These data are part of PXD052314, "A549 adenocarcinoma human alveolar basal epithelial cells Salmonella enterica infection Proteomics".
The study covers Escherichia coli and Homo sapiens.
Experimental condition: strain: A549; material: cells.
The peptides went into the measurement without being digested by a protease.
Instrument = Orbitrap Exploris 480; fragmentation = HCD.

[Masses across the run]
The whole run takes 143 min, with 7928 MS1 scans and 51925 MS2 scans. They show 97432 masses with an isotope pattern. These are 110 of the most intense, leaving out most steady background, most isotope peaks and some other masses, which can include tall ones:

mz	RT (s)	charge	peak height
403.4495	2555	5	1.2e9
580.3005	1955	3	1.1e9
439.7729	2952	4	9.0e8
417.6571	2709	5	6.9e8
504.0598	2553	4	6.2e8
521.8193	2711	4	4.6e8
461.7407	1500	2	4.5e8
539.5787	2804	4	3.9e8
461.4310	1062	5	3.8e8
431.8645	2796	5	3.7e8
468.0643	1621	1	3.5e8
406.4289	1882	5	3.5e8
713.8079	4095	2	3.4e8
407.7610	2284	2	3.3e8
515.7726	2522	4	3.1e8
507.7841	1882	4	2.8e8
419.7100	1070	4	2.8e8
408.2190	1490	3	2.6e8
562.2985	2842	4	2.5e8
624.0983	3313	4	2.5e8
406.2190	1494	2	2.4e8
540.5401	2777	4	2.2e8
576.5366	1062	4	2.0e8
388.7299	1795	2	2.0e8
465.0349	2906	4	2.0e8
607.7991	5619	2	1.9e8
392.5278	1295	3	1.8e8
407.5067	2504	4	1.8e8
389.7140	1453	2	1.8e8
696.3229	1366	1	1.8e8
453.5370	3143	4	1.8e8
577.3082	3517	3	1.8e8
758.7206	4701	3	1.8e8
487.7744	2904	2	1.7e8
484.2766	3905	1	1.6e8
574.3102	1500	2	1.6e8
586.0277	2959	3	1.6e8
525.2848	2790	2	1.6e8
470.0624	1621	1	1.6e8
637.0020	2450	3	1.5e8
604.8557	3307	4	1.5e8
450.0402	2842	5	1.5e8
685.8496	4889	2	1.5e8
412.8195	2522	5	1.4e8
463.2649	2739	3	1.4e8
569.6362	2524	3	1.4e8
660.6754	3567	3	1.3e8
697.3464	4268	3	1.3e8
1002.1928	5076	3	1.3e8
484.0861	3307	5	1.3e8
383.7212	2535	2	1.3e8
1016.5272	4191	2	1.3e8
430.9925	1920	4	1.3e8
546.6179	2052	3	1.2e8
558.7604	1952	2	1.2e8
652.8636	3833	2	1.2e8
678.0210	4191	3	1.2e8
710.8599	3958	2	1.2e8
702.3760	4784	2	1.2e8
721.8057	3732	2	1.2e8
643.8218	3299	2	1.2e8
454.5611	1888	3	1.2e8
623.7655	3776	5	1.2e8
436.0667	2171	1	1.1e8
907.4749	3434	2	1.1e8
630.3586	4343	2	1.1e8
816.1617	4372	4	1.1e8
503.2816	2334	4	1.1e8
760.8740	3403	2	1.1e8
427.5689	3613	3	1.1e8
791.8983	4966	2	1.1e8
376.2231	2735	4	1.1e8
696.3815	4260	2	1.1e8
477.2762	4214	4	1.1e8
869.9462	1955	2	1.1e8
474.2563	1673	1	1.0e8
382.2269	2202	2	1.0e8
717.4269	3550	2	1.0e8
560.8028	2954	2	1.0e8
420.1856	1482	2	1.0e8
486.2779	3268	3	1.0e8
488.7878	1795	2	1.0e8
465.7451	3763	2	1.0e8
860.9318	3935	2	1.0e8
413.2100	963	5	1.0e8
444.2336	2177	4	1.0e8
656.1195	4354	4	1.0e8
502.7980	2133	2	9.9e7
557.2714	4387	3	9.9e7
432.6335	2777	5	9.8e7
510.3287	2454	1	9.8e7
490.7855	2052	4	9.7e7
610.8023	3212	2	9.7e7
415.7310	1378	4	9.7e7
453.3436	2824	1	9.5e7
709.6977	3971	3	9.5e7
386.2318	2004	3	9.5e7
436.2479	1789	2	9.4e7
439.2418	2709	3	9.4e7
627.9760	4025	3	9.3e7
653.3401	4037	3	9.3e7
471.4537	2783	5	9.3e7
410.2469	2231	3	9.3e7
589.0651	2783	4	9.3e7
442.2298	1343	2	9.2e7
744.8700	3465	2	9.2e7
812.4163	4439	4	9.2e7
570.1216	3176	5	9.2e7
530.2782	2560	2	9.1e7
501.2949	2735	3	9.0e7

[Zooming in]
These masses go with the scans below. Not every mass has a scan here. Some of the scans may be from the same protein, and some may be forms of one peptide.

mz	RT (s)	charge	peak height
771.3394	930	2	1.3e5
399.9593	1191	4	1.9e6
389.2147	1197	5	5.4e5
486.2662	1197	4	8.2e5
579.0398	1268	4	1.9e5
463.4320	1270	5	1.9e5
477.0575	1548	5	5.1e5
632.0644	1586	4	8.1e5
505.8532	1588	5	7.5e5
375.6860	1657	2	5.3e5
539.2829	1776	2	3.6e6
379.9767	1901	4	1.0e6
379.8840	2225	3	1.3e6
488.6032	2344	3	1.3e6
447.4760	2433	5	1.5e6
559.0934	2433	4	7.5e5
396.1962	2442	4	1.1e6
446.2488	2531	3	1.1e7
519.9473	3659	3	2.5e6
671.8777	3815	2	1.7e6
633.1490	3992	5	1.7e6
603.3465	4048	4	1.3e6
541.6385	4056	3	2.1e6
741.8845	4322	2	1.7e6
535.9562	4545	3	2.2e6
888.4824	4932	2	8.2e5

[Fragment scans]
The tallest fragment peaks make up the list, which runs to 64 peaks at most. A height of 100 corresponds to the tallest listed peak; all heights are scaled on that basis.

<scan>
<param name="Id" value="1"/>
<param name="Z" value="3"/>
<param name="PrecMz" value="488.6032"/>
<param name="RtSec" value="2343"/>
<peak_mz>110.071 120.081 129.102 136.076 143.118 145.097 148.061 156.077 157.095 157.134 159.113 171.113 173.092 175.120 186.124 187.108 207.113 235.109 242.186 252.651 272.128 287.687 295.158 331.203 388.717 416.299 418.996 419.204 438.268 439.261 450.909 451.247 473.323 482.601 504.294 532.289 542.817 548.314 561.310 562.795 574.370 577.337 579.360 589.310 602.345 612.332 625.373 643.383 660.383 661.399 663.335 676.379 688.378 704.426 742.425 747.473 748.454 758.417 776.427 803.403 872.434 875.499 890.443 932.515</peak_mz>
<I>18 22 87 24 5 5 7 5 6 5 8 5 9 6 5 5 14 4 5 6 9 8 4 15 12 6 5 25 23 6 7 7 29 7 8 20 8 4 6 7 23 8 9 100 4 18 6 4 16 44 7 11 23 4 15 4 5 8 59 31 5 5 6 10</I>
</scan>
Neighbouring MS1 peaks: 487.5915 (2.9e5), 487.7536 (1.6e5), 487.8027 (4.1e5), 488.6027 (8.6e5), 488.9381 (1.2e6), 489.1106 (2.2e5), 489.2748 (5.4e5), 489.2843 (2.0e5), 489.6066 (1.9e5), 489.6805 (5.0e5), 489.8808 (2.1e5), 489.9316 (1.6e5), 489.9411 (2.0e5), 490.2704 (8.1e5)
Annotation: y(3) +KRL = 416.299, y(4) +G = 473.323, y(5) +T = 574.370, y(5)++ = 287.687, y(6) +S = 661.399, y(6)++ = 331.203, y(7) +D = 776.427, y(7)++ = 388.717, y(8) +V = 875.499, y(9) +G = 932.515, b(3) +RDF = 419.204, b(4) +I = 532.289, b(5) +G = 589.310, b(5)++ = 295.158, b(6) +V = 688.378, b(7) +D = 803.403, b(8) +S = 890.443, y(6)-H2O = 643.383, y(7)-H2O = 758.417, b(8)-H2O = 872.434, a(4) = 504.294, a(6) = 660.383, precursor-H2O+++ = 482.601, internal GV-CO = 129.102, internal IG-CO = 143.118, internal GV = 157.095, internal IG = 171.113, internal GK = 186.124, immonium F = 120.081
Potential peptides: {"RDFIGVDSTGKRL": "99%"}
Protein: Translation initiation factor eIF2B subunit gamma (EIF2B3, Q9NR50)

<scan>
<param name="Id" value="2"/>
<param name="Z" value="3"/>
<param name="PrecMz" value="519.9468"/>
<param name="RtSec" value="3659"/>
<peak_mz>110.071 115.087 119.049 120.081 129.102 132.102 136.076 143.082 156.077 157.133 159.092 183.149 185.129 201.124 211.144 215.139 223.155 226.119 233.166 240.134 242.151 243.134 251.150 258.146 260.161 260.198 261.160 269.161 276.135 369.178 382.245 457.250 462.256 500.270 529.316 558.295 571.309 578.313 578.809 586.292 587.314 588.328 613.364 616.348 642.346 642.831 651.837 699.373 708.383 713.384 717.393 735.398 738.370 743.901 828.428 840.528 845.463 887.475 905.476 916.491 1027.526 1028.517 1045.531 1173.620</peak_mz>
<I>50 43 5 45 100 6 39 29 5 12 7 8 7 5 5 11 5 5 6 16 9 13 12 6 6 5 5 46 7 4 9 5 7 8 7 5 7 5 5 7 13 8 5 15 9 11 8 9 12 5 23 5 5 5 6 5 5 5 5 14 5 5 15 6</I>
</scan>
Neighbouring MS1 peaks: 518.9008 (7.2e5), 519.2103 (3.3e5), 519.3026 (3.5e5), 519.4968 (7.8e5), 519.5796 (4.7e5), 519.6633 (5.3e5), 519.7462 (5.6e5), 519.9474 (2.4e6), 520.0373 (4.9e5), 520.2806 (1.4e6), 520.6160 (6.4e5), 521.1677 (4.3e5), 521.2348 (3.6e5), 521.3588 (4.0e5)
Annotation: y(1) +L = 132.102, y(2) +H = 269.161, y(3) +L = 382.245, y(4) +F = 529.316, y(5) +S = 616.348, y(6) +T = 717.393, y(8) +AQ = 916.491, y(9) +E = 1045.531, y(10) +K = 1173.620, y(10)++ = 587.314, y(11)++ +E = 651.837, y(12)++ +L = 708.383, y(13)++ +A = 743.901, b(2) +AA = 143.082, b(6) = 642.346, b(7) +A = 713.384, y(2)-H2O = 251.150, y(7)-NH3 = 828.428, y(9)-H2O = 1027.526, y(9)-NH3 = 1028.517, y(10)-H2O++ = 578.313, y(10)-NH3++ = 578.809, y(11)-H2O++ = 642.831, a(2) = 115.087, internal AL-CO = 157.133, internal AL = 185.129, internal LE-CO = 215.139, internal FL-CO = 233.166, internal EK-H2O = 240.134, internal LE = 243.134, internal EK = 258.146, internal FL = 261.160, internal LEKE = 500.270, immonium H = 110.071, immonium F = 120.081
Potential peptides: {"AALEKEAQTSFLHL": "99%"}
Protein: ATP-dependent RNA helicase DDX1 (DDX1, Q92499)

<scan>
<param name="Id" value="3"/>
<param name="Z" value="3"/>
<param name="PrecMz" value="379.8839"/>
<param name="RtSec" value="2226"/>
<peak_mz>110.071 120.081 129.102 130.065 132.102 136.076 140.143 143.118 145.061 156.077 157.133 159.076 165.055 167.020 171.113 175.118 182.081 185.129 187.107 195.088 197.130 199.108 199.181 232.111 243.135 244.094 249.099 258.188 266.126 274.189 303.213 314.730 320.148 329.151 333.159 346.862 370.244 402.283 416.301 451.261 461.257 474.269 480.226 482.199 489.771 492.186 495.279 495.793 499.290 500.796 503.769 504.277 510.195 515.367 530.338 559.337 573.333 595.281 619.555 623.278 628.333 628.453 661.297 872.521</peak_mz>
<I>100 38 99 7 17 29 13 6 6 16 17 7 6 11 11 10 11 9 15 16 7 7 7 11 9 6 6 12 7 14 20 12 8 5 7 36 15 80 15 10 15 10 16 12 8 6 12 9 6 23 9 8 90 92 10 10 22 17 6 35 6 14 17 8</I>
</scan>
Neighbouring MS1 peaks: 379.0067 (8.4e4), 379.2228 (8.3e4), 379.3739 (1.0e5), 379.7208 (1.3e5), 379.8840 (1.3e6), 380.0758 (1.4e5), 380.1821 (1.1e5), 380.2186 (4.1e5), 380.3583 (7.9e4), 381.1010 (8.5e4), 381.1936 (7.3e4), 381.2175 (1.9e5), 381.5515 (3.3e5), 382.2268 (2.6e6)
Annotation: y(2) +RV = 274.189, y(3) +K = 402.283, y(4) +L = 515.367, y(4)++ = 258.188, y(5) +L = 628.453, y(5)++ = 314.730, y(7) +DE = 872.521, y(9)++ +GA = 500.796, b(2) +HG = 195.088, b(3) +A = 266.126, b(5) +DE = 510.195, b(6) +L = 623.278, y(6)-H2O++ = 370.244, b(5)-H2O = 492.186, a(5) = 482.199, internal EL = 243.135, internal GAD = 244.094, immonium H = 110.071
Potential peptides: {"HGADELLKRV": "99%"}
Protein: Actin-related protein 2/3 complex subunit 2 (ARPC2, O15144)

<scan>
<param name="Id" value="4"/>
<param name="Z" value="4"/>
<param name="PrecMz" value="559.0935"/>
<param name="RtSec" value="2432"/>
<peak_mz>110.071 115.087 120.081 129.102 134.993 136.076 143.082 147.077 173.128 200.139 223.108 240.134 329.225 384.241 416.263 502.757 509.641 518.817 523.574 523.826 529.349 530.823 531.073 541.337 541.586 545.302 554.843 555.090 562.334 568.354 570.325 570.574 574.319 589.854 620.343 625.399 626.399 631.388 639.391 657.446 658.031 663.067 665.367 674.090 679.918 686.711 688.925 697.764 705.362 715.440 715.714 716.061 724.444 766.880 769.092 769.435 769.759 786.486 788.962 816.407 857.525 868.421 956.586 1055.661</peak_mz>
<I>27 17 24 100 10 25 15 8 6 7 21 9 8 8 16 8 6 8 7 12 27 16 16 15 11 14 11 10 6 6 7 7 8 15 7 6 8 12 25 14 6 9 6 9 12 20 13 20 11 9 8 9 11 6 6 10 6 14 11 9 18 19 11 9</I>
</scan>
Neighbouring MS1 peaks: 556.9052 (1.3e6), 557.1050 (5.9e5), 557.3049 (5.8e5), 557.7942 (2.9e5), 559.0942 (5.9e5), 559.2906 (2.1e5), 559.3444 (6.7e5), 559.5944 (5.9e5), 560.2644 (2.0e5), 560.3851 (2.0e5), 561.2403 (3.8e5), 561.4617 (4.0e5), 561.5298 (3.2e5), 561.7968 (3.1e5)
Annotation: y(3) +QRI = 416.263, y(4) +I = 529.349, y(5) +K = 657.446, y(5)++ = 329.225, y(6) +E = 786.486, y(7) +A = 857.525, y(8) +V = 956.586, y(9) +V = 1055.661, y(11)++ +PV = 626.399, y(16)+++ = 631.388, y(17)+++ +K = 674.090, y(18)+++ +A = 697.764, y(18)++++ = 523.574, y(19)++++ +A = 541.337, b(2) +AA = 143.082, b(11)++ = 589.854, b(12)++ +V = 639.391, b(13)++ +V = 688.925, b(14)++ +A = 724.444, b(15)++ +E = 788.962, b(13)-H2O++ = 679.918, b(14)-H2O++ = 715.440, a(2) = 115.087, precursor-NH3++++ = 554.843, y(18)++++ 13C = 523.826, y(19)++++ 13C = 541.586, precursor-NH3++++ 13C = 555.090
Potential peptides: {"AAAKIRKENPVVVAEKIQRI": "99%"}
Protein: AN1-type zinc finger protein 5 (ZFAND5, O76080)

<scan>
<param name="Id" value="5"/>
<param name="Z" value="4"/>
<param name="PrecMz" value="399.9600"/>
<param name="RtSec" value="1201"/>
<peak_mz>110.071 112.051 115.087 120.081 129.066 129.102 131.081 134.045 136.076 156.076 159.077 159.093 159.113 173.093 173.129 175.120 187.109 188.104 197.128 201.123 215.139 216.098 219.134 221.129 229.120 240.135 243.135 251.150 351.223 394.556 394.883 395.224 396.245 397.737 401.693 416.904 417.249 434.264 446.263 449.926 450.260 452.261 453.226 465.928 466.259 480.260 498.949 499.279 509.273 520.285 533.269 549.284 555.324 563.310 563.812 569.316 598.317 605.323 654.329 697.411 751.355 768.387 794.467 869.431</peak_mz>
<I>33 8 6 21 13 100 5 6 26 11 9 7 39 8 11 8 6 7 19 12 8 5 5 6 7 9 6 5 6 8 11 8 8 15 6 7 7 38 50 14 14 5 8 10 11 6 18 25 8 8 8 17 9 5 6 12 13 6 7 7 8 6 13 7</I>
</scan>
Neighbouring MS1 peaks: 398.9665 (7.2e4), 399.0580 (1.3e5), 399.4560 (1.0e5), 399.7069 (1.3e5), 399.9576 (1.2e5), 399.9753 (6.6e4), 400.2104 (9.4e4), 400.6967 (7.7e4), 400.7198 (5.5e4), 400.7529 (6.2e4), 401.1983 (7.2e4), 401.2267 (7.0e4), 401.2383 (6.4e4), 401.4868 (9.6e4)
Annotation: none
Potential peptides: no reliable match

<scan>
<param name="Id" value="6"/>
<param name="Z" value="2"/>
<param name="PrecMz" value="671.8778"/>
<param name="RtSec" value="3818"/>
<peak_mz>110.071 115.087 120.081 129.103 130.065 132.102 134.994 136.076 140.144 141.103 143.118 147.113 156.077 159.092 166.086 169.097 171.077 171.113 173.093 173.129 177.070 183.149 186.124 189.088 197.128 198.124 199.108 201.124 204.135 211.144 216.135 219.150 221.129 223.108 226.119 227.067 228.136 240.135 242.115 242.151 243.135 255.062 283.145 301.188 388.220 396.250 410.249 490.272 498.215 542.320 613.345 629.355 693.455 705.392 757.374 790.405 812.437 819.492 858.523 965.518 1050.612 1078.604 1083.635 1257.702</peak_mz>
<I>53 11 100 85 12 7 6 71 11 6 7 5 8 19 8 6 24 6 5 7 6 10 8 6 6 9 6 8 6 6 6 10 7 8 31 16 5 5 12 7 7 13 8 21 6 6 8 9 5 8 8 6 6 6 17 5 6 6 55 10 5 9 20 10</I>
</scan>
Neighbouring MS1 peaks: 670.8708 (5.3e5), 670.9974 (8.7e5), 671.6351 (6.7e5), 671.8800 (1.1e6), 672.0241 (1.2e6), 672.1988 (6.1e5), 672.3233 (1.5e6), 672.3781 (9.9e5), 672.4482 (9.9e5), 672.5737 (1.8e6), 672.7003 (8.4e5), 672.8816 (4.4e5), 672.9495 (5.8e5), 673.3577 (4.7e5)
Annotation: y(1) +F = 166.086, y(7) = 858.523, y(9) +PQ = 1083.635, y(9)++ = 542.320, b(2) +ST = 189.088, b(9) = 965.518, b(10) +I = 1078.604, b(2)-H2O = 171.077, b(3)-H2O = 242.115, a(10) = 1050.612, immonium F = 120.081
Potential peptides: {"STAPQPIRNIVF": "99%"}
Protein: ADP-ribosylation factor-binding protein GGA1 (GGA1, Q9UJY5)

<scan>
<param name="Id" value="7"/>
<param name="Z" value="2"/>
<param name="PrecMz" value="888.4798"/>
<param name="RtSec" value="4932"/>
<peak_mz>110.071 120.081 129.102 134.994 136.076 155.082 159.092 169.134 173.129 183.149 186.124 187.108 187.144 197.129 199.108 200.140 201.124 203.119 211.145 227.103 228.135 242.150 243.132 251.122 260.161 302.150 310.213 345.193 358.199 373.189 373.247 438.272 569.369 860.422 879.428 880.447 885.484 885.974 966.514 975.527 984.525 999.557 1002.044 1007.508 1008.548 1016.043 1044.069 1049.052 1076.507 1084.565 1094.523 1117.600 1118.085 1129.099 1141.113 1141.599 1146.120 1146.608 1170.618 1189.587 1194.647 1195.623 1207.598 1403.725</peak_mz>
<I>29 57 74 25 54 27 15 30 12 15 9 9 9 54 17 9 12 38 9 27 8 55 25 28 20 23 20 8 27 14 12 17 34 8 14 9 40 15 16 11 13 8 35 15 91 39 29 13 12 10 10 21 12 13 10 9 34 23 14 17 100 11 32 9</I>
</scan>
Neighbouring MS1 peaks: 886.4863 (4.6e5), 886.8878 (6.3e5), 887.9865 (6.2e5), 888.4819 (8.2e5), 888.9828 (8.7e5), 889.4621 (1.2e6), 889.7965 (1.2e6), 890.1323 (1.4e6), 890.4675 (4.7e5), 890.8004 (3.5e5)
Annotation: y(2) +QI = 260.161, y(3) +I = 373.247, y(5) +PV = 569.369, b(10) = 860.422, b(12) +FS = 1094.523, b(13) +I = 1207.598, b(15) +PV = 1403.725, y(2)-H2O = 242.150, y(2)-NH3 = 243.132, b(12)-H2O = 1076.507, b(13)-H2O = 1189.587, immonium F = 120.081
Potential peptides: {"AETGSGKTGAFSIPVIQI": "90%"}
Protein: ATP-dependent RNA helicase DDX1 (DDX1, Q92499)

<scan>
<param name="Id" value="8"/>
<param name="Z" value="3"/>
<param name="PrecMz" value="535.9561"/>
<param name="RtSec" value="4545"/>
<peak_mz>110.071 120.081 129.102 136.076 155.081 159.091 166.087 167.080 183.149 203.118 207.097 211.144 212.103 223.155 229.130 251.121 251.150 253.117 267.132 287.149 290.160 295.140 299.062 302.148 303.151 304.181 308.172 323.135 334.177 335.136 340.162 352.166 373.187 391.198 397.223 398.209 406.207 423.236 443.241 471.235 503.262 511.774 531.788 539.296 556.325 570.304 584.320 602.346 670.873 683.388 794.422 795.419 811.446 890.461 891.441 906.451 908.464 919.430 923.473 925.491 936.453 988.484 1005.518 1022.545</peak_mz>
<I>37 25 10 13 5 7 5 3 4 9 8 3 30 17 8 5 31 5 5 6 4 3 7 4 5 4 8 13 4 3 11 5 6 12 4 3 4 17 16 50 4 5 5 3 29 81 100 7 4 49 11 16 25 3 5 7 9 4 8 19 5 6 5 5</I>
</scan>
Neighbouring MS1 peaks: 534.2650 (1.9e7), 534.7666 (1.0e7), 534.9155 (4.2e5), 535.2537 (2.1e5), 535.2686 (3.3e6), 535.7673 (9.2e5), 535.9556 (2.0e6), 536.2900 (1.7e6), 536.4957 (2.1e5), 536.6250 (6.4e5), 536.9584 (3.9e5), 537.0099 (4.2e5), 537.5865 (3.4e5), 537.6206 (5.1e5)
Annotation: y(1) +F = 166.087, y(2) +T = 267.132, y(3) +R = 423.236, y(4) +F = 570.304, y(5) +L = 683.388, y(6) +Q = 811.446, y(7) +N = 925.491, y(8) +P = 1022.545, y(8)++ = 511.774, b(2) +HL = 251.150, b(3) +G = 308.172, b(4) +Y = 471.235, b(5) +L = 584.320, b(7) +PN = 795.419, b(7)++ = 398.209, b(8) +Q = 923.473, y(3)-NH3 = 406.207, y(3)-H2O++ = 203.118, y(6)-NH3 = 794.422, y(6)-H2O++ = 397.223, y(7)-NH3 = 908.464, y(8)-NH3 = 1005.518, y(8)-NH3++ = 503.262, b(3)-H2O = 290.160, b(8)-NH3 = 906.451, a(2) = 223.155, a(4) = 443.241, a(5) = 556.325, internal LP-CO = 183.149, internal LP = 211.144, internal PN = 212.103, internal LGY = 334.177, internal PNQ = 340.162, immonium H = 110.071, immonium F = 120.081, immonium Y = 136.076
Potential peptides: {"HLGYLPNQLFRTF": "99%"}
Protein: ATP-dependent RNA helicase DDX1 (DDX1, Q92499)

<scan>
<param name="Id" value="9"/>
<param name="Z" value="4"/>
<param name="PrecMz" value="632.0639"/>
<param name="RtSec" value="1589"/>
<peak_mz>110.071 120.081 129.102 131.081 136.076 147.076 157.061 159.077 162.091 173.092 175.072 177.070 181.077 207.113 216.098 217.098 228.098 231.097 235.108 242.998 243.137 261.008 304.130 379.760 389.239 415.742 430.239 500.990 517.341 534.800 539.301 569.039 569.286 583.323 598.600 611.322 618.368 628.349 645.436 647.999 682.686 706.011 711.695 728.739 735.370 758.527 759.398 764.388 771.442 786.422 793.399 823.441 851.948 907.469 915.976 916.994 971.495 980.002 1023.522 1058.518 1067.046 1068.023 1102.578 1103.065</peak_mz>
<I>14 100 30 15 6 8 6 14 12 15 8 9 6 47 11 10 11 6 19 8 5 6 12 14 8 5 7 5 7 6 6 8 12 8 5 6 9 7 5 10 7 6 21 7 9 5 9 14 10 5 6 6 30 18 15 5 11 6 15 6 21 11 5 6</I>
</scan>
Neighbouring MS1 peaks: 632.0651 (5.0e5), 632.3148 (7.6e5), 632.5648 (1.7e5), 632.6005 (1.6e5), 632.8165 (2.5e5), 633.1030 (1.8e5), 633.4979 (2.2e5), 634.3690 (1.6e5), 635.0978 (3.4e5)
Annotation: y(3) +KEL = 389.239, y(4) +K = 517.341, y(5) +K = 645.436, y(6) +L = 758.527, y(6)++ = 379.760, y(12)++ = 759.398, y(13)++ +Q = 823.441, y(14)++ +G = 851.948, y(15)++ +Q = 915.976, y(16)++ +Q = 980.002, y(17)++ +S = 1023.522, y(17)+++ = 682.686, y(18)++ +S = 1067.046, y(18)+++ = 711.695, y(19)+++ +A = 735.370, y(20)+++ +S = 764.388, y(21)+++ +S = 793.399, b(2) +FS = 235.108, y(2)-H2O = 243.137, y(15)-NH3++ = 907.469, y(16)-NH3++ = 971.495, y(18)-NH3++ = 1058.518, b(2)-H2O = 217.098, b(3)-H2O = 304.130, a(2) = 207.113, internal SA-CO = 131.081, internal SS-CO = 147.076, internal SS-H2O = 157.061, internal SA = 159.077, internal SS = 175.072, internal SQ = 216.098, immonium F = 120.081
Potential peptides: {"FSSASSQQGQEEKEEDLKKKEL": "99%"}
Protein: Translation initiation factor eIF2B subunit gamma (EIF2B3, Q9NR50)

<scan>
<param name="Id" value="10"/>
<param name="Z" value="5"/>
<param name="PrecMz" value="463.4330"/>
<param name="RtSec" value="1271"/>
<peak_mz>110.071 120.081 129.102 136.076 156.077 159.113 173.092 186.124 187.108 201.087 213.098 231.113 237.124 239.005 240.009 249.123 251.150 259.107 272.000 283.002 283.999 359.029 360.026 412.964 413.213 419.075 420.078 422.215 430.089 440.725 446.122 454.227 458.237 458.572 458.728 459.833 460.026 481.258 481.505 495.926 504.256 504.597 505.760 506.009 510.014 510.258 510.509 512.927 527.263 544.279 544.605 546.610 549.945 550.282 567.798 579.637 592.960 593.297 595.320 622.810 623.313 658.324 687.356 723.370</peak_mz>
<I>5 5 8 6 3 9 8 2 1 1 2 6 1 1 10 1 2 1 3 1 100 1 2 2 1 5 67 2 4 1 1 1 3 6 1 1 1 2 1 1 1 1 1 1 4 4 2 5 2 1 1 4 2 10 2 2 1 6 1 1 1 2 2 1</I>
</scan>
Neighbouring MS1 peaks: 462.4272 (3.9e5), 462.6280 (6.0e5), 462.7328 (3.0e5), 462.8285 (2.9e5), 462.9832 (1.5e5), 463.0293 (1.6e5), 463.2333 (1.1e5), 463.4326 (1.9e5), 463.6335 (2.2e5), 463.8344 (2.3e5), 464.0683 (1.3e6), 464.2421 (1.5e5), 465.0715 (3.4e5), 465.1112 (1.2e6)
Annotation: y(1) +H = 156.077, y(2) +G = 213.098, y(4) +YK = 504.256, y(14)++ = 687.356, y(14)+++ = 458.572, y(15)+++ +Y = 512.927, y(16)+++ +T = 546.610, y(17)+++ +V = 579.637, b(19)+++ = 658.324, b(2)-H2O = 259.107, a(2) = 249.123, precursor-H2O^5 = 459.833, precursor-NH3^5 = 460.026, immonium H = 110.071, immonium F = 120.081, immonium Y = 136.076
Potential peptides: {"EFDGKVTYGQKRAAGGGSYKGH": "90%"}
Protein: ATP-dependent RNA helicase DDX1 (DDX1, Q92499)

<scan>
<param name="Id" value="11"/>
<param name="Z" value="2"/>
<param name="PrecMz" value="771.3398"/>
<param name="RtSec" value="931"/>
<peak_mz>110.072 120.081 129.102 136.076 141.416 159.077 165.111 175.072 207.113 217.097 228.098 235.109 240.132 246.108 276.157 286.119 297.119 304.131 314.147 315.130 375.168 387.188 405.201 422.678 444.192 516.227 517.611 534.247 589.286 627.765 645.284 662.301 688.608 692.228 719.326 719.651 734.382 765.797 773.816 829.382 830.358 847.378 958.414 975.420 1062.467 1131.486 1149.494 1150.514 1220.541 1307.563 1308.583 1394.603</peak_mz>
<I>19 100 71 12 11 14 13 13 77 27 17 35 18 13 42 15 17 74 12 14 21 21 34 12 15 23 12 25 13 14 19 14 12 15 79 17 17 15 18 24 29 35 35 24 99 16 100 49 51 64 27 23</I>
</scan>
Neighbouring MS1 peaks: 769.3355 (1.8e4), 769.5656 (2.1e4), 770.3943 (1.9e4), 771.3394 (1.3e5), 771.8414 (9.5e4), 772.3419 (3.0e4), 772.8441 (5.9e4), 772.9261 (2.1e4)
Annotation: y(2) +KE = 276.157, y(3) +E = 405.201, y(4) +E = 534.247, y(5) +Q = 662.301, y(6) +G = 719.326, y(7) +Q = 847.378, y(8) +Q = 975.420, y(9) +S = 1062.467, y(10) +S = 1149.494, y(11) +A = 1220.541, y(12) +S = 1307.563, b(2) +FS = 235.109, b(13) = 1394.603, y(3)-H2O = 387.188, y(4)-H2O = 516.227, y(5)-NH3 = 645.284, y(7)-H2O = 829.382, y(7)-NH3 = 830.358, y(8)-NH3 = 958.414, y(10)-H2O = 1131.486, b(2)-H2O = 217.097, b(3)-H2O = 304.131, b(4)-H2O = 375.168, a(2) = 207.113, internal SA = 159.077, internal SS = 175.072, internal SSA-H2O = 228.098, internal SSA = 246.108, internal GQE-H2O = 297.119, internal QQG = 314.147, internal GQE = 315.130, immonium F = 120.081
Potential peptides: {"FSSASSQQGQEEKE": "99%"}
Protein: Translation initiation factor eIF2B subunit gamma (EIF2B3, Q9NR50)

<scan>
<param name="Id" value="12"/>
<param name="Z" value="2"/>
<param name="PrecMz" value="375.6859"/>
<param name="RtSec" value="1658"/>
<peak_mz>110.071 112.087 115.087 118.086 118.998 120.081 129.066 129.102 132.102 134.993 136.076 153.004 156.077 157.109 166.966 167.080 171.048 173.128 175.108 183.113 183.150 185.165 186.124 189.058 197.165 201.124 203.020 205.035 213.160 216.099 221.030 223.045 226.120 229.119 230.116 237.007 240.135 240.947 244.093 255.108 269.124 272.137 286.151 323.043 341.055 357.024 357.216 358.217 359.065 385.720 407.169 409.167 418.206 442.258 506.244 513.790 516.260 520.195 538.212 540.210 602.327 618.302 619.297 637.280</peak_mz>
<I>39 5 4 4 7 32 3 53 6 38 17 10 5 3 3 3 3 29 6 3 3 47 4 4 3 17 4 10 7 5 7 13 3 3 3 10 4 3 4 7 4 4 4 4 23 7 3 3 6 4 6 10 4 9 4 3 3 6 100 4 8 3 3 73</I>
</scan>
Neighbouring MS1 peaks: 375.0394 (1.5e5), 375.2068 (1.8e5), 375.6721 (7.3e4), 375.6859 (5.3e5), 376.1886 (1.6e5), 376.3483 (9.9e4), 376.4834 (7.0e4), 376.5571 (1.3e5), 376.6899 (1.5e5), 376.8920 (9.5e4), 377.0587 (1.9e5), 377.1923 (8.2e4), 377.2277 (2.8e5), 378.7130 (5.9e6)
Annotation: none
Potential peptides: none found

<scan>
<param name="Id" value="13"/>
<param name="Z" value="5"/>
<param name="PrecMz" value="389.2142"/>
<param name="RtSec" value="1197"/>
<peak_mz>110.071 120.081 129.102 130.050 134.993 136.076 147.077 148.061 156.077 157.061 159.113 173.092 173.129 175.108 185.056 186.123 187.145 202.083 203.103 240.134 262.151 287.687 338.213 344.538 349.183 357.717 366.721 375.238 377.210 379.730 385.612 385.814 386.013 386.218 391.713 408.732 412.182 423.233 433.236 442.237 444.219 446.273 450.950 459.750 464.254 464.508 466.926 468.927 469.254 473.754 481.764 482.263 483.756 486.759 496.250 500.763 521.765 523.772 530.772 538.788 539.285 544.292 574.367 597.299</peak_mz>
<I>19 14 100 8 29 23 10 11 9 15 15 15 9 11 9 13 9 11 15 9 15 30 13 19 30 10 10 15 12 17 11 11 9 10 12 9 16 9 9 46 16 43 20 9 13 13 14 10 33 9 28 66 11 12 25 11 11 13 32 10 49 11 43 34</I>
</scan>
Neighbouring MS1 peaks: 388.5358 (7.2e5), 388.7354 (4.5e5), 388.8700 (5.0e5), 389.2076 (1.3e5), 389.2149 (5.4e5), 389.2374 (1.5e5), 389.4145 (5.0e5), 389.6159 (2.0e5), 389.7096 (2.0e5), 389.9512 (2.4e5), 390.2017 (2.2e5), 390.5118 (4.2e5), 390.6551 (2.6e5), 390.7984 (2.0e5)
Annotation: y(2) +SR = 262.151, y(3) +S = 349.183, y(4) +F = 496.250, y(5) +T = 597.299, y(7)++ +GK = 391.713, y(8)++ +T = 442.237, b(7)++ = 423.233, b(8)++ +T = 473.754, y(8)-H2O++ = 433.236, a(2) = 173.092, precursor-H2O^5 = 385.612, precursor-NH3^5 = 385.814, immonium F = 120.081, precursor-NH3^5 13C = 386.013
Potential peptides: {"AEKKEMKTITGKTFSSR": "99%"}
Protein: Actin-related protein 2/3 complex subunit 2 (ARPC2, O15144)

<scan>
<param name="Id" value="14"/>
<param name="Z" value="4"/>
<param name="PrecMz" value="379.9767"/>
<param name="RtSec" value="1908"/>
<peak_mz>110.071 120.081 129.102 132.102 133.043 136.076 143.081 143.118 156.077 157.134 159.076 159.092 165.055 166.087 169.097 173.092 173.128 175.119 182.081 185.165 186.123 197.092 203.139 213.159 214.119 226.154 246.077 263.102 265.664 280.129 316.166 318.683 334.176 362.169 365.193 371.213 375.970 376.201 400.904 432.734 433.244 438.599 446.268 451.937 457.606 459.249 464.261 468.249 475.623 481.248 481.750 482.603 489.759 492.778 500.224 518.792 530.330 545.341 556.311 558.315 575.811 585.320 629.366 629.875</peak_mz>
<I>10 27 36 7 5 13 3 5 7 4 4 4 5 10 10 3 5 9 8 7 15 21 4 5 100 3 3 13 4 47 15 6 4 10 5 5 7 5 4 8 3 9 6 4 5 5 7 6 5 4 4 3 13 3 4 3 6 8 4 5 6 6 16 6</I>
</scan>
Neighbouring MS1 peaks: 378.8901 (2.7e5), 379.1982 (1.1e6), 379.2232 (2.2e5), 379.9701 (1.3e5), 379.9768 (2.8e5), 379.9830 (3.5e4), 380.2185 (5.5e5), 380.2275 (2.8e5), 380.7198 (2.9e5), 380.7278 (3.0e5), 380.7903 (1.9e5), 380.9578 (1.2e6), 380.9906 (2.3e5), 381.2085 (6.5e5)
Annotation: none
Potential peptides: unidentified

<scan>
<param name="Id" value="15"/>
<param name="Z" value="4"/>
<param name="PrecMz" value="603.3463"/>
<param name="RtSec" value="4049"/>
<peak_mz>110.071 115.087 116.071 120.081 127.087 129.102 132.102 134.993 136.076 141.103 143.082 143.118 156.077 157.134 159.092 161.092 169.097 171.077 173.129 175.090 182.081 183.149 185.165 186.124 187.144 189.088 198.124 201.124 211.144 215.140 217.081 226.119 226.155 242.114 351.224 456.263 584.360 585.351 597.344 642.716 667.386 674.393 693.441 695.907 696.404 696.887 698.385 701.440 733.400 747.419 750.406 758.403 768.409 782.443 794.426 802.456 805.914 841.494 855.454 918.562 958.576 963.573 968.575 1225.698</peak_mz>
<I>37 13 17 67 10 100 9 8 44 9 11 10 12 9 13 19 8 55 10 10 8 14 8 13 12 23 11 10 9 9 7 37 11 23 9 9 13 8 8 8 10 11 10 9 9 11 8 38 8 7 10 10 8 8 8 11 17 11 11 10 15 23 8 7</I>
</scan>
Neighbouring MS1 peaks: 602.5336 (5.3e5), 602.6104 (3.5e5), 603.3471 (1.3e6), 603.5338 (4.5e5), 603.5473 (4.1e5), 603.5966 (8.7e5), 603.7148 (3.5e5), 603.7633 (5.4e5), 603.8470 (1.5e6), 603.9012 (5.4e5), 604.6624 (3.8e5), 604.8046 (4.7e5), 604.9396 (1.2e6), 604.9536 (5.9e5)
Annotation: y(6) = 701.440, y(6)++ = 351.224, y(9) +SAV = 958.576, y(17)++ = 963.573, y(17)+++ = 642.716, b(2) +ST = 189.088, b(2)-H2O = 171.077, b(3)-H2O = 242.114, a(2) = 161.092, internal PKVM = 456.263, internal PKVMK = 584.360, internal PIRNIV = 693.441, immonium F = 120.081
Potential peptides: {"STAPQPIRNIVFQSAVPKVMKV": "60%", "anything else": "40%"}
Protein: ADP-ribosylation factor-binding protein GGA1 (GGA1, Q9UJY5), if the peptide is right

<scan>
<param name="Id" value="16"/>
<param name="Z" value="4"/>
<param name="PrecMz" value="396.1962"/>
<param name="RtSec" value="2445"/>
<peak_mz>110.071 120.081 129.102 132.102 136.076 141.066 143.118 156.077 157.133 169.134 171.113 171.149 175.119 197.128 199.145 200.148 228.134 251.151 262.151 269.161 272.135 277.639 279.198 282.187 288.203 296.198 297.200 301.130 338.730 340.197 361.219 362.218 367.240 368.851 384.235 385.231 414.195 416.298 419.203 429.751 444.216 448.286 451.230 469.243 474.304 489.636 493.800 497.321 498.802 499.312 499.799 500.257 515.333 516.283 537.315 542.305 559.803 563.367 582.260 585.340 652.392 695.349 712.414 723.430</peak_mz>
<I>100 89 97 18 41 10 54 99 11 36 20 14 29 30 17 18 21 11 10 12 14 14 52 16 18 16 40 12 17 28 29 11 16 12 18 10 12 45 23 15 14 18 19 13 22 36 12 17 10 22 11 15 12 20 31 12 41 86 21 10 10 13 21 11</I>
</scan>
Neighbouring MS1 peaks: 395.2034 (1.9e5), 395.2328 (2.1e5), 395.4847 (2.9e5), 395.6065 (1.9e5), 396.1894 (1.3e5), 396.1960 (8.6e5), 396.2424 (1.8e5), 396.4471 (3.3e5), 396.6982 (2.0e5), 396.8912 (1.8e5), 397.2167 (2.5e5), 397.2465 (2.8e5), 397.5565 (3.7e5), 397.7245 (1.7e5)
Annotation: y(7)++ = 444.216, b(3) +FRD = 419.203, b(4) +Y = 582.260, b(5) +L = 695.349, immonium H = 110.071, immonium F = 120.081, immonium Y = 136.076
Potential peptides: {"FRDYLHYHIKCS": "85%", "anything else": "15%"}
Protein: Actin-related protein 2/3 complex subunit 2 (ARPC2, O15144)

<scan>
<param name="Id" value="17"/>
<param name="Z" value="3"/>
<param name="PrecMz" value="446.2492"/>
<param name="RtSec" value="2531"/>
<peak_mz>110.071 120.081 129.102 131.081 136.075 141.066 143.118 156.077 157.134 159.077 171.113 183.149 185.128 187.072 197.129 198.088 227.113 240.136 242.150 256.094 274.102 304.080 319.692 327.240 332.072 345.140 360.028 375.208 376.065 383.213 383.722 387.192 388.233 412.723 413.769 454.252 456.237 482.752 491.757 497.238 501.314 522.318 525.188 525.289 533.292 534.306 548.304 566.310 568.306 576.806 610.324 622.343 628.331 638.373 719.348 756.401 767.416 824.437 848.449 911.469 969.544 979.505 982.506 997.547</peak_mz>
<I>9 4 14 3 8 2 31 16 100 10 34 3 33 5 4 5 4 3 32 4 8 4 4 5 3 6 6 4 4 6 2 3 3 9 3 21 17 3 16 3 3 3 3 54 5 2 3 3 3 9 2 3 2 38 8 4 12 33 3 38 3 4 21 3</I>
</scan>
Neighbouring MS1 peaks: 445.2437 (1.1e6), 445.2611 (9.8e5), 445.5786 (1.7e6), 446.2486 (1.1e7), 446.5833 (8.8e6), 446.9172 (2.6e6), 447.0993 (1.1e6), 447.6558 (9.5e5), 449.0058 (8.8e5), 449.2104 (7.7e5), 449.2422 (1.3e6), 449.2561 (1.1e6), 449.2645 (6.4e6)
Annotation: y(1) +H = 156.077, y(2) +A = 227.113, y(3) +R = 383.213, y(4) +A = 454.252, y(5) +A = 525.289, y(6) +L = 638.373, y(6)++ = 319.692, y(7) +E = 767.416, y(8) +G = 824.437, y(8)++ = 412.723, y(9) +S = 911.469, y(9)++ = 456.237, y(10) +A = 982.506, y(10)++ = 491.757, y(11)++ +L = 548.304, y(12)++ +G = 576.806, b(2) +AL = 185.128, b(3) +G = 242.150, y(7)-H2O++ = 375.208, y(10)-H2O++ = 482.752, a(2) = 157.134, internal AS-CO = 131.081, internal AS-H2O = 141.066, internal LG-CO = 143.118, internal AS = 159.077, internal LG = 171.113, internal GE = 187.072, internal SGE-H2O = 256.094, internal SGE = 274.102, internal ASGE = 345.140, immonium H = 110.071
Potential peptides: {"ALGLASGELAARAH": "99%"}
Protein: Immunity-related GTPase family Q protein (IRGQ, Q8WZA9)

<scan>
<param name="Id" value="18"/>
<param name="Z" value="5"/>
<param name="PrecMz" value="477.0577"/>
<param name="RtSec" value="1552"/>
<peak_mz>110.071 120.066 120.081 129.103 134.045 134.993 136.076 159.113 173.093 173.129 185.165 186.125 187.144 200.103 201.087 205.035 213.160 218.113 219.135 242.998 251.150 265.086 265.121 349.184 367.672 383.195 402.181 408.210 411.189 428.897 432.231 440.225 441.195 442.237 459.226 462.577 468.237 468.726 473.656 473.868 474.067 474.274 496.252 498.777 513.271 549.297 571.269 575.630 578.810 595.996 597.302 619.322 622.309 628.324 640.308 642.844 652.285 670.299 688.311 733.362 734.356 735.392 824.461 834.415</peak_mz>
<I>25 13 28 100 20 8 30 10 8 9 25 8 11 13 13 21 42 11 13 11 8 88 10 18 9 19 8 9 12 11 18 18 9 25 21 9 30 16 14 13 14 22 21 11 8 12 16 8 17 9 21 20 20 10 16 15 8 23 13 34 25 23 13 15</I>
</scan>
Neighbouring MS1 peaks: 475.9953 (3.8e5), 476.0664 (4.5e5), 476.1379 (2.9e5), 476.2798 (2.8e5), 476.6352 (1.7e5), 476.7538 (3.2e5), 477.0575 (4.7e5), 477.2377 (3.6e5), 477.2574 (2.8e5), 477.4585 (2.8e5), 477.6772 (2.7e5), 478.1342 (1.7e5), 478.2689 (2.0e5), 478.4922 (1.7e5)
Against scan 13, this peptide measures about 439.22 Da heavier. Shared peaks include that scan's y(3), y(4), y(5) and y(8)++. Shifted by that mass, divided by the ion's charge: scan 13's b(7)++ to 642.844 (b(11)++ here).
Annotation: y(3) +SSR = 349.184, y(4) +F = 496.252, y(5) +T = 597.302, y(8)++ +TGK = 442.237, y(9)++ +I = 498.777, y(10)++ +T = 549.297, b(4) = 440.225, b(6) +AE = 640.308, b(9)++ +KKE = 513.271, b(11)++ +MK = 642.844, b(11)+++ = 428.897, b(12)+++ +T = 462.577, y(7)-NH3++ = 383.195, precursor-NH3^5 = 473.656, internal MKTI = 474.274, immonium F = 120.081
Potential peptides: {"ARPDAEKKEMKTITGKTFSSR": "90%"}
Protein: Actin-related protein 2/3 complex subunit 2 (ARPC2, O15144)

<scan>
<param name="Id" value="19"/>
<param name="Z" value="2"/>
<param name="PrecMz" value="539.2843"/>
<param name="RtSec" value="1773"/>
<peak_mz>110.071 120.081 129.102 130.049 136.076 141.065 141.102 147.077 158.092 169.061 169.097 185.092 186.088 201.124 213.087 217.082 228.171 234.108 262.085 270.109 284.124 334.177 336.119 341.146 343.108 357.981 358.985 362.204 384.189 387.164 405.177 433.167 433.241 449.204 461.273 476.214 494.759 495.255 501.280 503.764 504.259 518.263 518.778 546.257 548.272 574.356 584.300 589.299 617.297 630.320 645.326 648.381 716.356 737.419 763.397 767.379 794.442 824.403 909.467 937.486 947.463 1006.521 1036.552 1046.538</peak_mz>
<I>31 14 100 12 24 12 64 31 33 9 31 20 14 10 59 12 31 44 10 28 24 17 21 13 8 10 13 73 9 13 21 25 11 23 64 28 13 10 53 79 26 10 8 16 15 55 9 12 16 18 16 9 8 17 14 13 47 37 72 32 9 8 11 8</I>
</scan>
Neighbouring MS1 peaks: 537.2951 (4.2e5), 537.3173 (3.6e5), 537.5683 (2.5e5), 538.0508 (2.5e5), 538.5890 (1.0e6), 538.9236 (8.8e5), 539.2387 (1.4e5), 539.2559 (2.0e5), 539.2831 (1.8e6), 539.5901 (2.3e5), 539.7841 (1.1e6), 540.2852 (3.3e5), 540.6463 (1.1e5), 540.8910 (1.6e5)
Annotation: y(1) +Q = 147.077, y(2) +S = 234.108, y(3) +K = 362.204, y(4) +V = 461.273, y(5) +I = 574.356, y(6) +Y = 737.419, y(7) +G = 794.442, y(8) +D = 909.467, y(9) +P = 1006.521, y(9)++ = 503.764, b(2) +AP = 169.097, b(3) +D = 284.124, b(4) +G = 341.146, b(6) +YI = 617.297, b(7) +V = 716.356, y(1)-NH3 = 130.049, y(2)-NH3 = 217.082, y(9)-H2O++ = 494.759, y(9)-NH3++ = 495.255, a(2) = 141.102, a(6) = 589.299, internal PD-CO = 185.092, internal PD = 213.087, internal VK = 228.171, internal PDG = 270.109, internal GYI = 334.177, internal DGY = 336.119, internal DGYI = 449.204, internal PDGYI = 546.257, internal PDGYIV = 645.326, immonium Y = 136.076
Potential peptides: {"APDGYIVKSQ": "99%"}
Protein: ATP-dependent RNA helicase DDX1 (DDX1, Q92499)
Apparently also in the isolation window: NANM(+15.99)MVLGHEPRQT, charge 3, m/z 538.59; its peaks: b(2) = 186.088, y(4) = 501.280, y(5) = 630.320, y(6) = 767.379, y(7) = 824.403, y(8) = 937.486, y(9) = 1036.552

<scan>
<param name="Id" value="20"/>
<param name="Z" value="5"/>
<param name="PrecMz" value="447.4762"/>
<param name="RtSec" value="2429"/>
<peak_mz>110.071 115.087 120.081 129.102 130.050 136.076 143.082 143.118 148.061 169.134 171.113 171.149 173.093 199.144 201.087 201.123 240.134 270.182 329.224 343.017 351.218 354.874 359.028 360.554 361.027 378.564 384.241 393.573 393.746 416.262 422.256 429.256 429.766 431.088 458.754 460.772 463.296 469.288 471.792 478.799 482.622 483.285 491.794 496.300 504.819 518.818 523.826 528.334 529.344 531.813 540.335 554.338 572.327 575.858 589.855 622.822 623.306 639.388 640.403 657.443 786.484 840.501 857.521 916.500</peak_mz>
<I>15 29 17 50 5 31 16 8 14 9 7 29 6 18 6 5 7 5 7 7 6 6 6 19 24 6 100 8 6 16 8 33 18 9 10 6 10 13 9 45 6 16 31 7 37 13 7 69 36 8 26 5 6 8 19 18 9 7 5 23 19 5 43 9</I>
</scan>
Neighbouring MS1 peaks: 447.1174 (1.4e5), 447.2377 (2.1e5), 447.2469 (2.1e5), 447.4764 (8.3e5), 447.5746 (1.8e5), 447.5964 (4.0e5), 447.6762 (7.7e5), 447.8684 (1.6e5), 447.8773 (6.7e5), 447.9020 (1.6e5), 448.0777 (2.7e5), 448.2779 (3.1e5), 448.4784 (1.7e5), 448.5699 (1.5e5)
Same neutral mass as scan 4, in a different charge state and at about the same time. The peaks in common include that scan's b(11)++, b(12)++, y(3), y(4), y(5), y(5)++, y(6) and y(7).
Annotation: y(3) +QRI = 416.262, y(4) +I = 529.344, y(5) +K = 657.443, y(5)++ = 329.224, y(6) +E = 786.484, y(6)++ = 393.746, y(7) +A = 857.521, y(8)++ +V = 478.799, y(9)++ +V = 528.334, b(2) +AA = 143.082, b(9)++ = 491.794, b(11)++ +PV = 589.855, b(11)+++ = 393.573, b(12)++ +V = 639.388, y(7)-NH3 = 840.501, b(9)-NH3++ = 483.285, b(10)-NH3++ = 531.813, a(2) = 115.087, internal VA-CO = 143.118, internal VA = 171.113, internal VV-CO = 171.149, internal AE-CO = 173.093, internal VV = 199.144, internal AE = 201.087, internal VVA = 270.182
Potential peptides: {"AAAKIRKENPVVVAEKIQRI": "99%"}
Protein: AN1-type zinc finger protein 5 (ZFAND5, O76080)

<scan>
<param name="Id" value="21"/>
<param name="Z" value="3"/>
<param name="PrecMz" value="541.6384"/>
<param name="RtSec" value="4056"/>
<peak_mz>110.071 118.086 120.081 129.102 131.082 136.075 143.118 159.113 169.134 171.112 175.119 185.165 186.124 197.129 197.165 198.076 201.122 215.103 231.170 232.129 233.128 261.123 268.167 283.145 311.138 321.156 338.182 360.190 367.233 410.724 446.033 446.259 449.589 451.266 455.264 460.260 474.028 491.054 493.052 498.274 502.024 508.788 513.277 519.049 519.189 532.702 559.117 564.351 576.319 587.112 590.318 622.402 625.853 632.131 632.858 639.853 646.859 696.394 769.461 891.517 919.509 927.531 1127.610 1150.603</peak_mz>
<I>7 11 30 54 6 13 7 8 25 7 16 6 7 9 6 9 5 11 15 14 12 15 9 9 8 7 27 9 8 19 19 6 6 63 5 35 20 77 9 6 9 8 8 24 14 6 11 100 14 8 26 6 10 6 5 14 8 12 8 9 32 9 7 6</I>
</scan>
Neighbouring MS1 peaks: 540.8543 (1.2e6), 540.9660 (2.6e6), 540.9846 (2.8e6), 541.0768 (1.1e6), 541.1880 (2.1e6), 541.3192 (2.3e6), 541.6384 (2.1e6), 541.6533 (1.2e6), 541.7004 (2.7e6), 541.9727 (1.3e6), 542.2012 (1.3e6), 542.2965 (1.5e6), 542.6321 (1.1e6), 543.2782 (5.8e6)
Annotation: y(1) +V = 118.086, y(2) +N = 232.129, b(5) = 513.277, b(8)++ +IHG = 410.724, b(9) +V = 919.509, b(9)++ = 460.260, b(10)++ +P = 508.788, b(11)++ +Y = 590.318, b(12)++ +V = 639.853, b(13)++ +I = 696.394, y(2)-NH3 = 215.103, a(9) = 891.517, internal VPY = 360.190, immonium H = 110.071, immonium Y = 136.075
Potential peptides: {"ARGIDIHGVPYVINV": "99%"}
Protein: ATP-dependent RNA helicase DDX1 (DDX1, Q92499)
Apparently also in the isolation window: PVAVMAESAFSFKKL, charge 3, m/z 542.30; its peaks: b(2) = 197.129, b(3) = 268.167, b(4) = 367.233, b(5) = 498.274, y(6) = 769.461, y(8) = 927.531, y(10) = 1127.610

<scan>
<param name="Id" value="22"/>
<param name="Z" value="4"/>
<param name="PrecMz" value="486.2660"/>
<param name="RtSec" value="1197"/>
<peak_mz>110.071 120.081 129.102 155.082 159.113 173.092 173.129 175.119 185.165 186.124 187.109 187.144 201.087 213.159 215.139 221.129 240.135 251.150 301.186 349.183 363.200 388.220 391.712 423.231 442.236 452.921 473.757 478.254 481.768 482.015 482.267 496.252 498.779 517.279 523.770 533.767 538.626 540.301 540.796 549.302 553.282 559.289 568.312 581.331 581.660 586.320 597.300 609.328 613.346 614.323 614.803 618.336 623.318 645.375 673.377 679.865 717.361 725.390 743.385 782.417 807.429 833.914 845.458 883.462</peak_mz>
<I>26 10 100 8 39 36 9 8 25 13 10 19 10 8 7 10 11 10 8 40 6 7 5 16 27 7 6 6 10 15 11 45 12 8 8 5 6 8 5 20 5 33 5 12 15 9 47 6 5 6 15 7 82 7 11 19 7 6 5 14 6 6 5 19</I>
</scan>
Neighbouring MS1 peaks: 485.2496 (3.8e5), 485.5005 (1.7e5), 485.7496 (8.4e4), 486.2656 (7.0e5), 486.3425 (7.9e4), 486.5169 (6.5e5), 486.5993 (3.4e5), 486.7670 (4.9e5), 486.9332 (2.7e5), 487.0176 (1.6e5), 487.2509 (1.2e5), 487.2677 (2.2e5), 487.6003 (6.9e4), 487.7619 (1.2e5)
Same neutral mass as scan 13, at another charge and at about the same time. Shared peaks include that scan's b(7)++, b(8)++, y(3), y(4), y(5), y(7)++ and y(8)++.
Annotation: y(1) +R = 175.119, y(3) +SS = 349.183, y(4) +F = 496.252, y(5) +T = 597.300, y(6) +K = 725.390, y(6)++ = 363.200, y(7) +G = 782.417, y(7)++ = 391.712, y(8) +T = 883.462, y(8)++ = 442.236, y(9)++ +I = 498.779, y(10)++ +T = 549.302, y(11)++ +K = 613.346, y(12)+++ +M = 452.921, y(13)++ +E = 743.385, y(14)++ +K = 807.429, y(14)+++ = 538.626, y(15)+++ +K = 581.331, b(2) +AE = 201.087, b(5) +KKE = 586.320, b(6) +M = 717.361, b(7) +K = 845.458, b(7)++ = 423.231, b(8)++ +T = 473.757, b(11)++ +ITG = 609.328, b(12)++ +K = 673.377, y(10)-H2O++ = 540.301, y(10)-NH3++ = 540.796, b(5)-H2O = 568.312, a(2) = 173.092, a(3) = 301.186, precursor-H2O++++ = 481.768, precursor-NH3++++ = 482.015, internal GK = 186.124, internal TI-CO = 187.144, internal TI = 215.139, internal TGKT = 388.220, internal KKEM = 517.279, immonium F = 120.081, precursor-NH3++++ 13C = 482.267
Potential peptides: {"AEKKEMKTITGKTFSSR": "99%"}
Protein: Actin-related protein 2/3 complex subunit 2 (ARPC2, O15144)

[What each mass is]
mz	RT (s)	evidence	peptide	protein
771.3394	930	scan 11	FSSASSQQGQEEKE	EIF2B3
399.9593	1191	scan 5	not assigned	-
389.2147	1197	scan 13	AEKKEMKTITGKTFSSR	ARPC2
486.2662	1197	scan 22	AEKKEMKTITGKTFSSR	ARPC2
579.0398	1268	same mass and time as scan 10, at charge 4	EFDGKVTYGQKRAAGGGSYKGH	DDX1
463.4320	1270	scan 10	EFDGKVTYGQKRAAGGGSYKGH	DDX1
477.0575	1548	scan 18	ARPDAEKKEMKTITGKTFSSR	ARPC2
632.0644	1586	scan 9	FSSASSQQGQEEKEEDLKKKEL	EIF2B3
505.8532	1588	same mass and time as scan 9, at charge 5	FSSASSQQGQEEKEEDLKKKEL	EIF2B3
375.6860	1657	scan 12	not assigned	-
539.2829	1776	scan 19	APDGYIVKSQ	DDX1
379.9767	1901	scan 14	not assigned	-
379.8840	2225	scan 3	HGADELLKRV	ARPC2
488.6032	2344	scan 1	RDFIGVDSTGKRL	EIF2B3
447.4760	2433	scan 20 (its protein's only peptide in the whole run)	AAAKIRKENPVVVAEKIQRI	ZFAND5 (rests on one peptide)
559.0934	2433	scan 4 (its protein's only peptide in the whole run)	AAAKIRKENPVVVAEKIQRI	ZFAND5 (rests on one peptide)
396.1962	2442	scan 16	FRDYLHYHIKCS	ARPC2
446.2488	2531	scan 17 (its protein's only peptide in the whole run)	ALGLASGELAARAH	IRGQ (rests on one peptide)
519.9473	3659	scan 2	AALEKEAQTSFLHL	DDX1
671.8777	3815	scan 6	STAPQPIRNIVF	GGA1
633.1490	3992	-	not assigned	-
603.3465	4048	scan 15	STAPQPIRNIVFQSAVPKVMKV (uncertain)	GGA1, if the peptide is right
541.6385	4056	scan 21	ARGIDIHGVPYVINV	DDX1
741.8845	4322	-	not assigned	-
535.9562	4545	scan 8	HLGYLPNQLFRTF	DDX1
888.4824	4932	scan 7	AETGSGKTGAFSIPVIQI	DDX1

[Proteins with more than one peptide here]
- Scans 1, 9 and 11: 3 peptides of Translation initiation factor eIF2B subunit gamma (EIF2B3, Q9NR50). These scans cover residues 155-167 and 237-258 of its 452 residues.
- Scans 2, 7, 8, 10, 19 and 21: 6 peptides of ATP-dependent RNA helicase DDX1 (DDX1, Q92499). These scans cover residues 46-63, 261-270, 576-590, 683-704 and 716-740 of its 740 residues.
- Scans 3, 13, 16, 18 and 22: 4 peptides of Actin-related protein 2/3 complex subunit 2 (ARPC2, O15144). These scans cover residues 70-79, 247-258 and 280-300 of its 300 residues.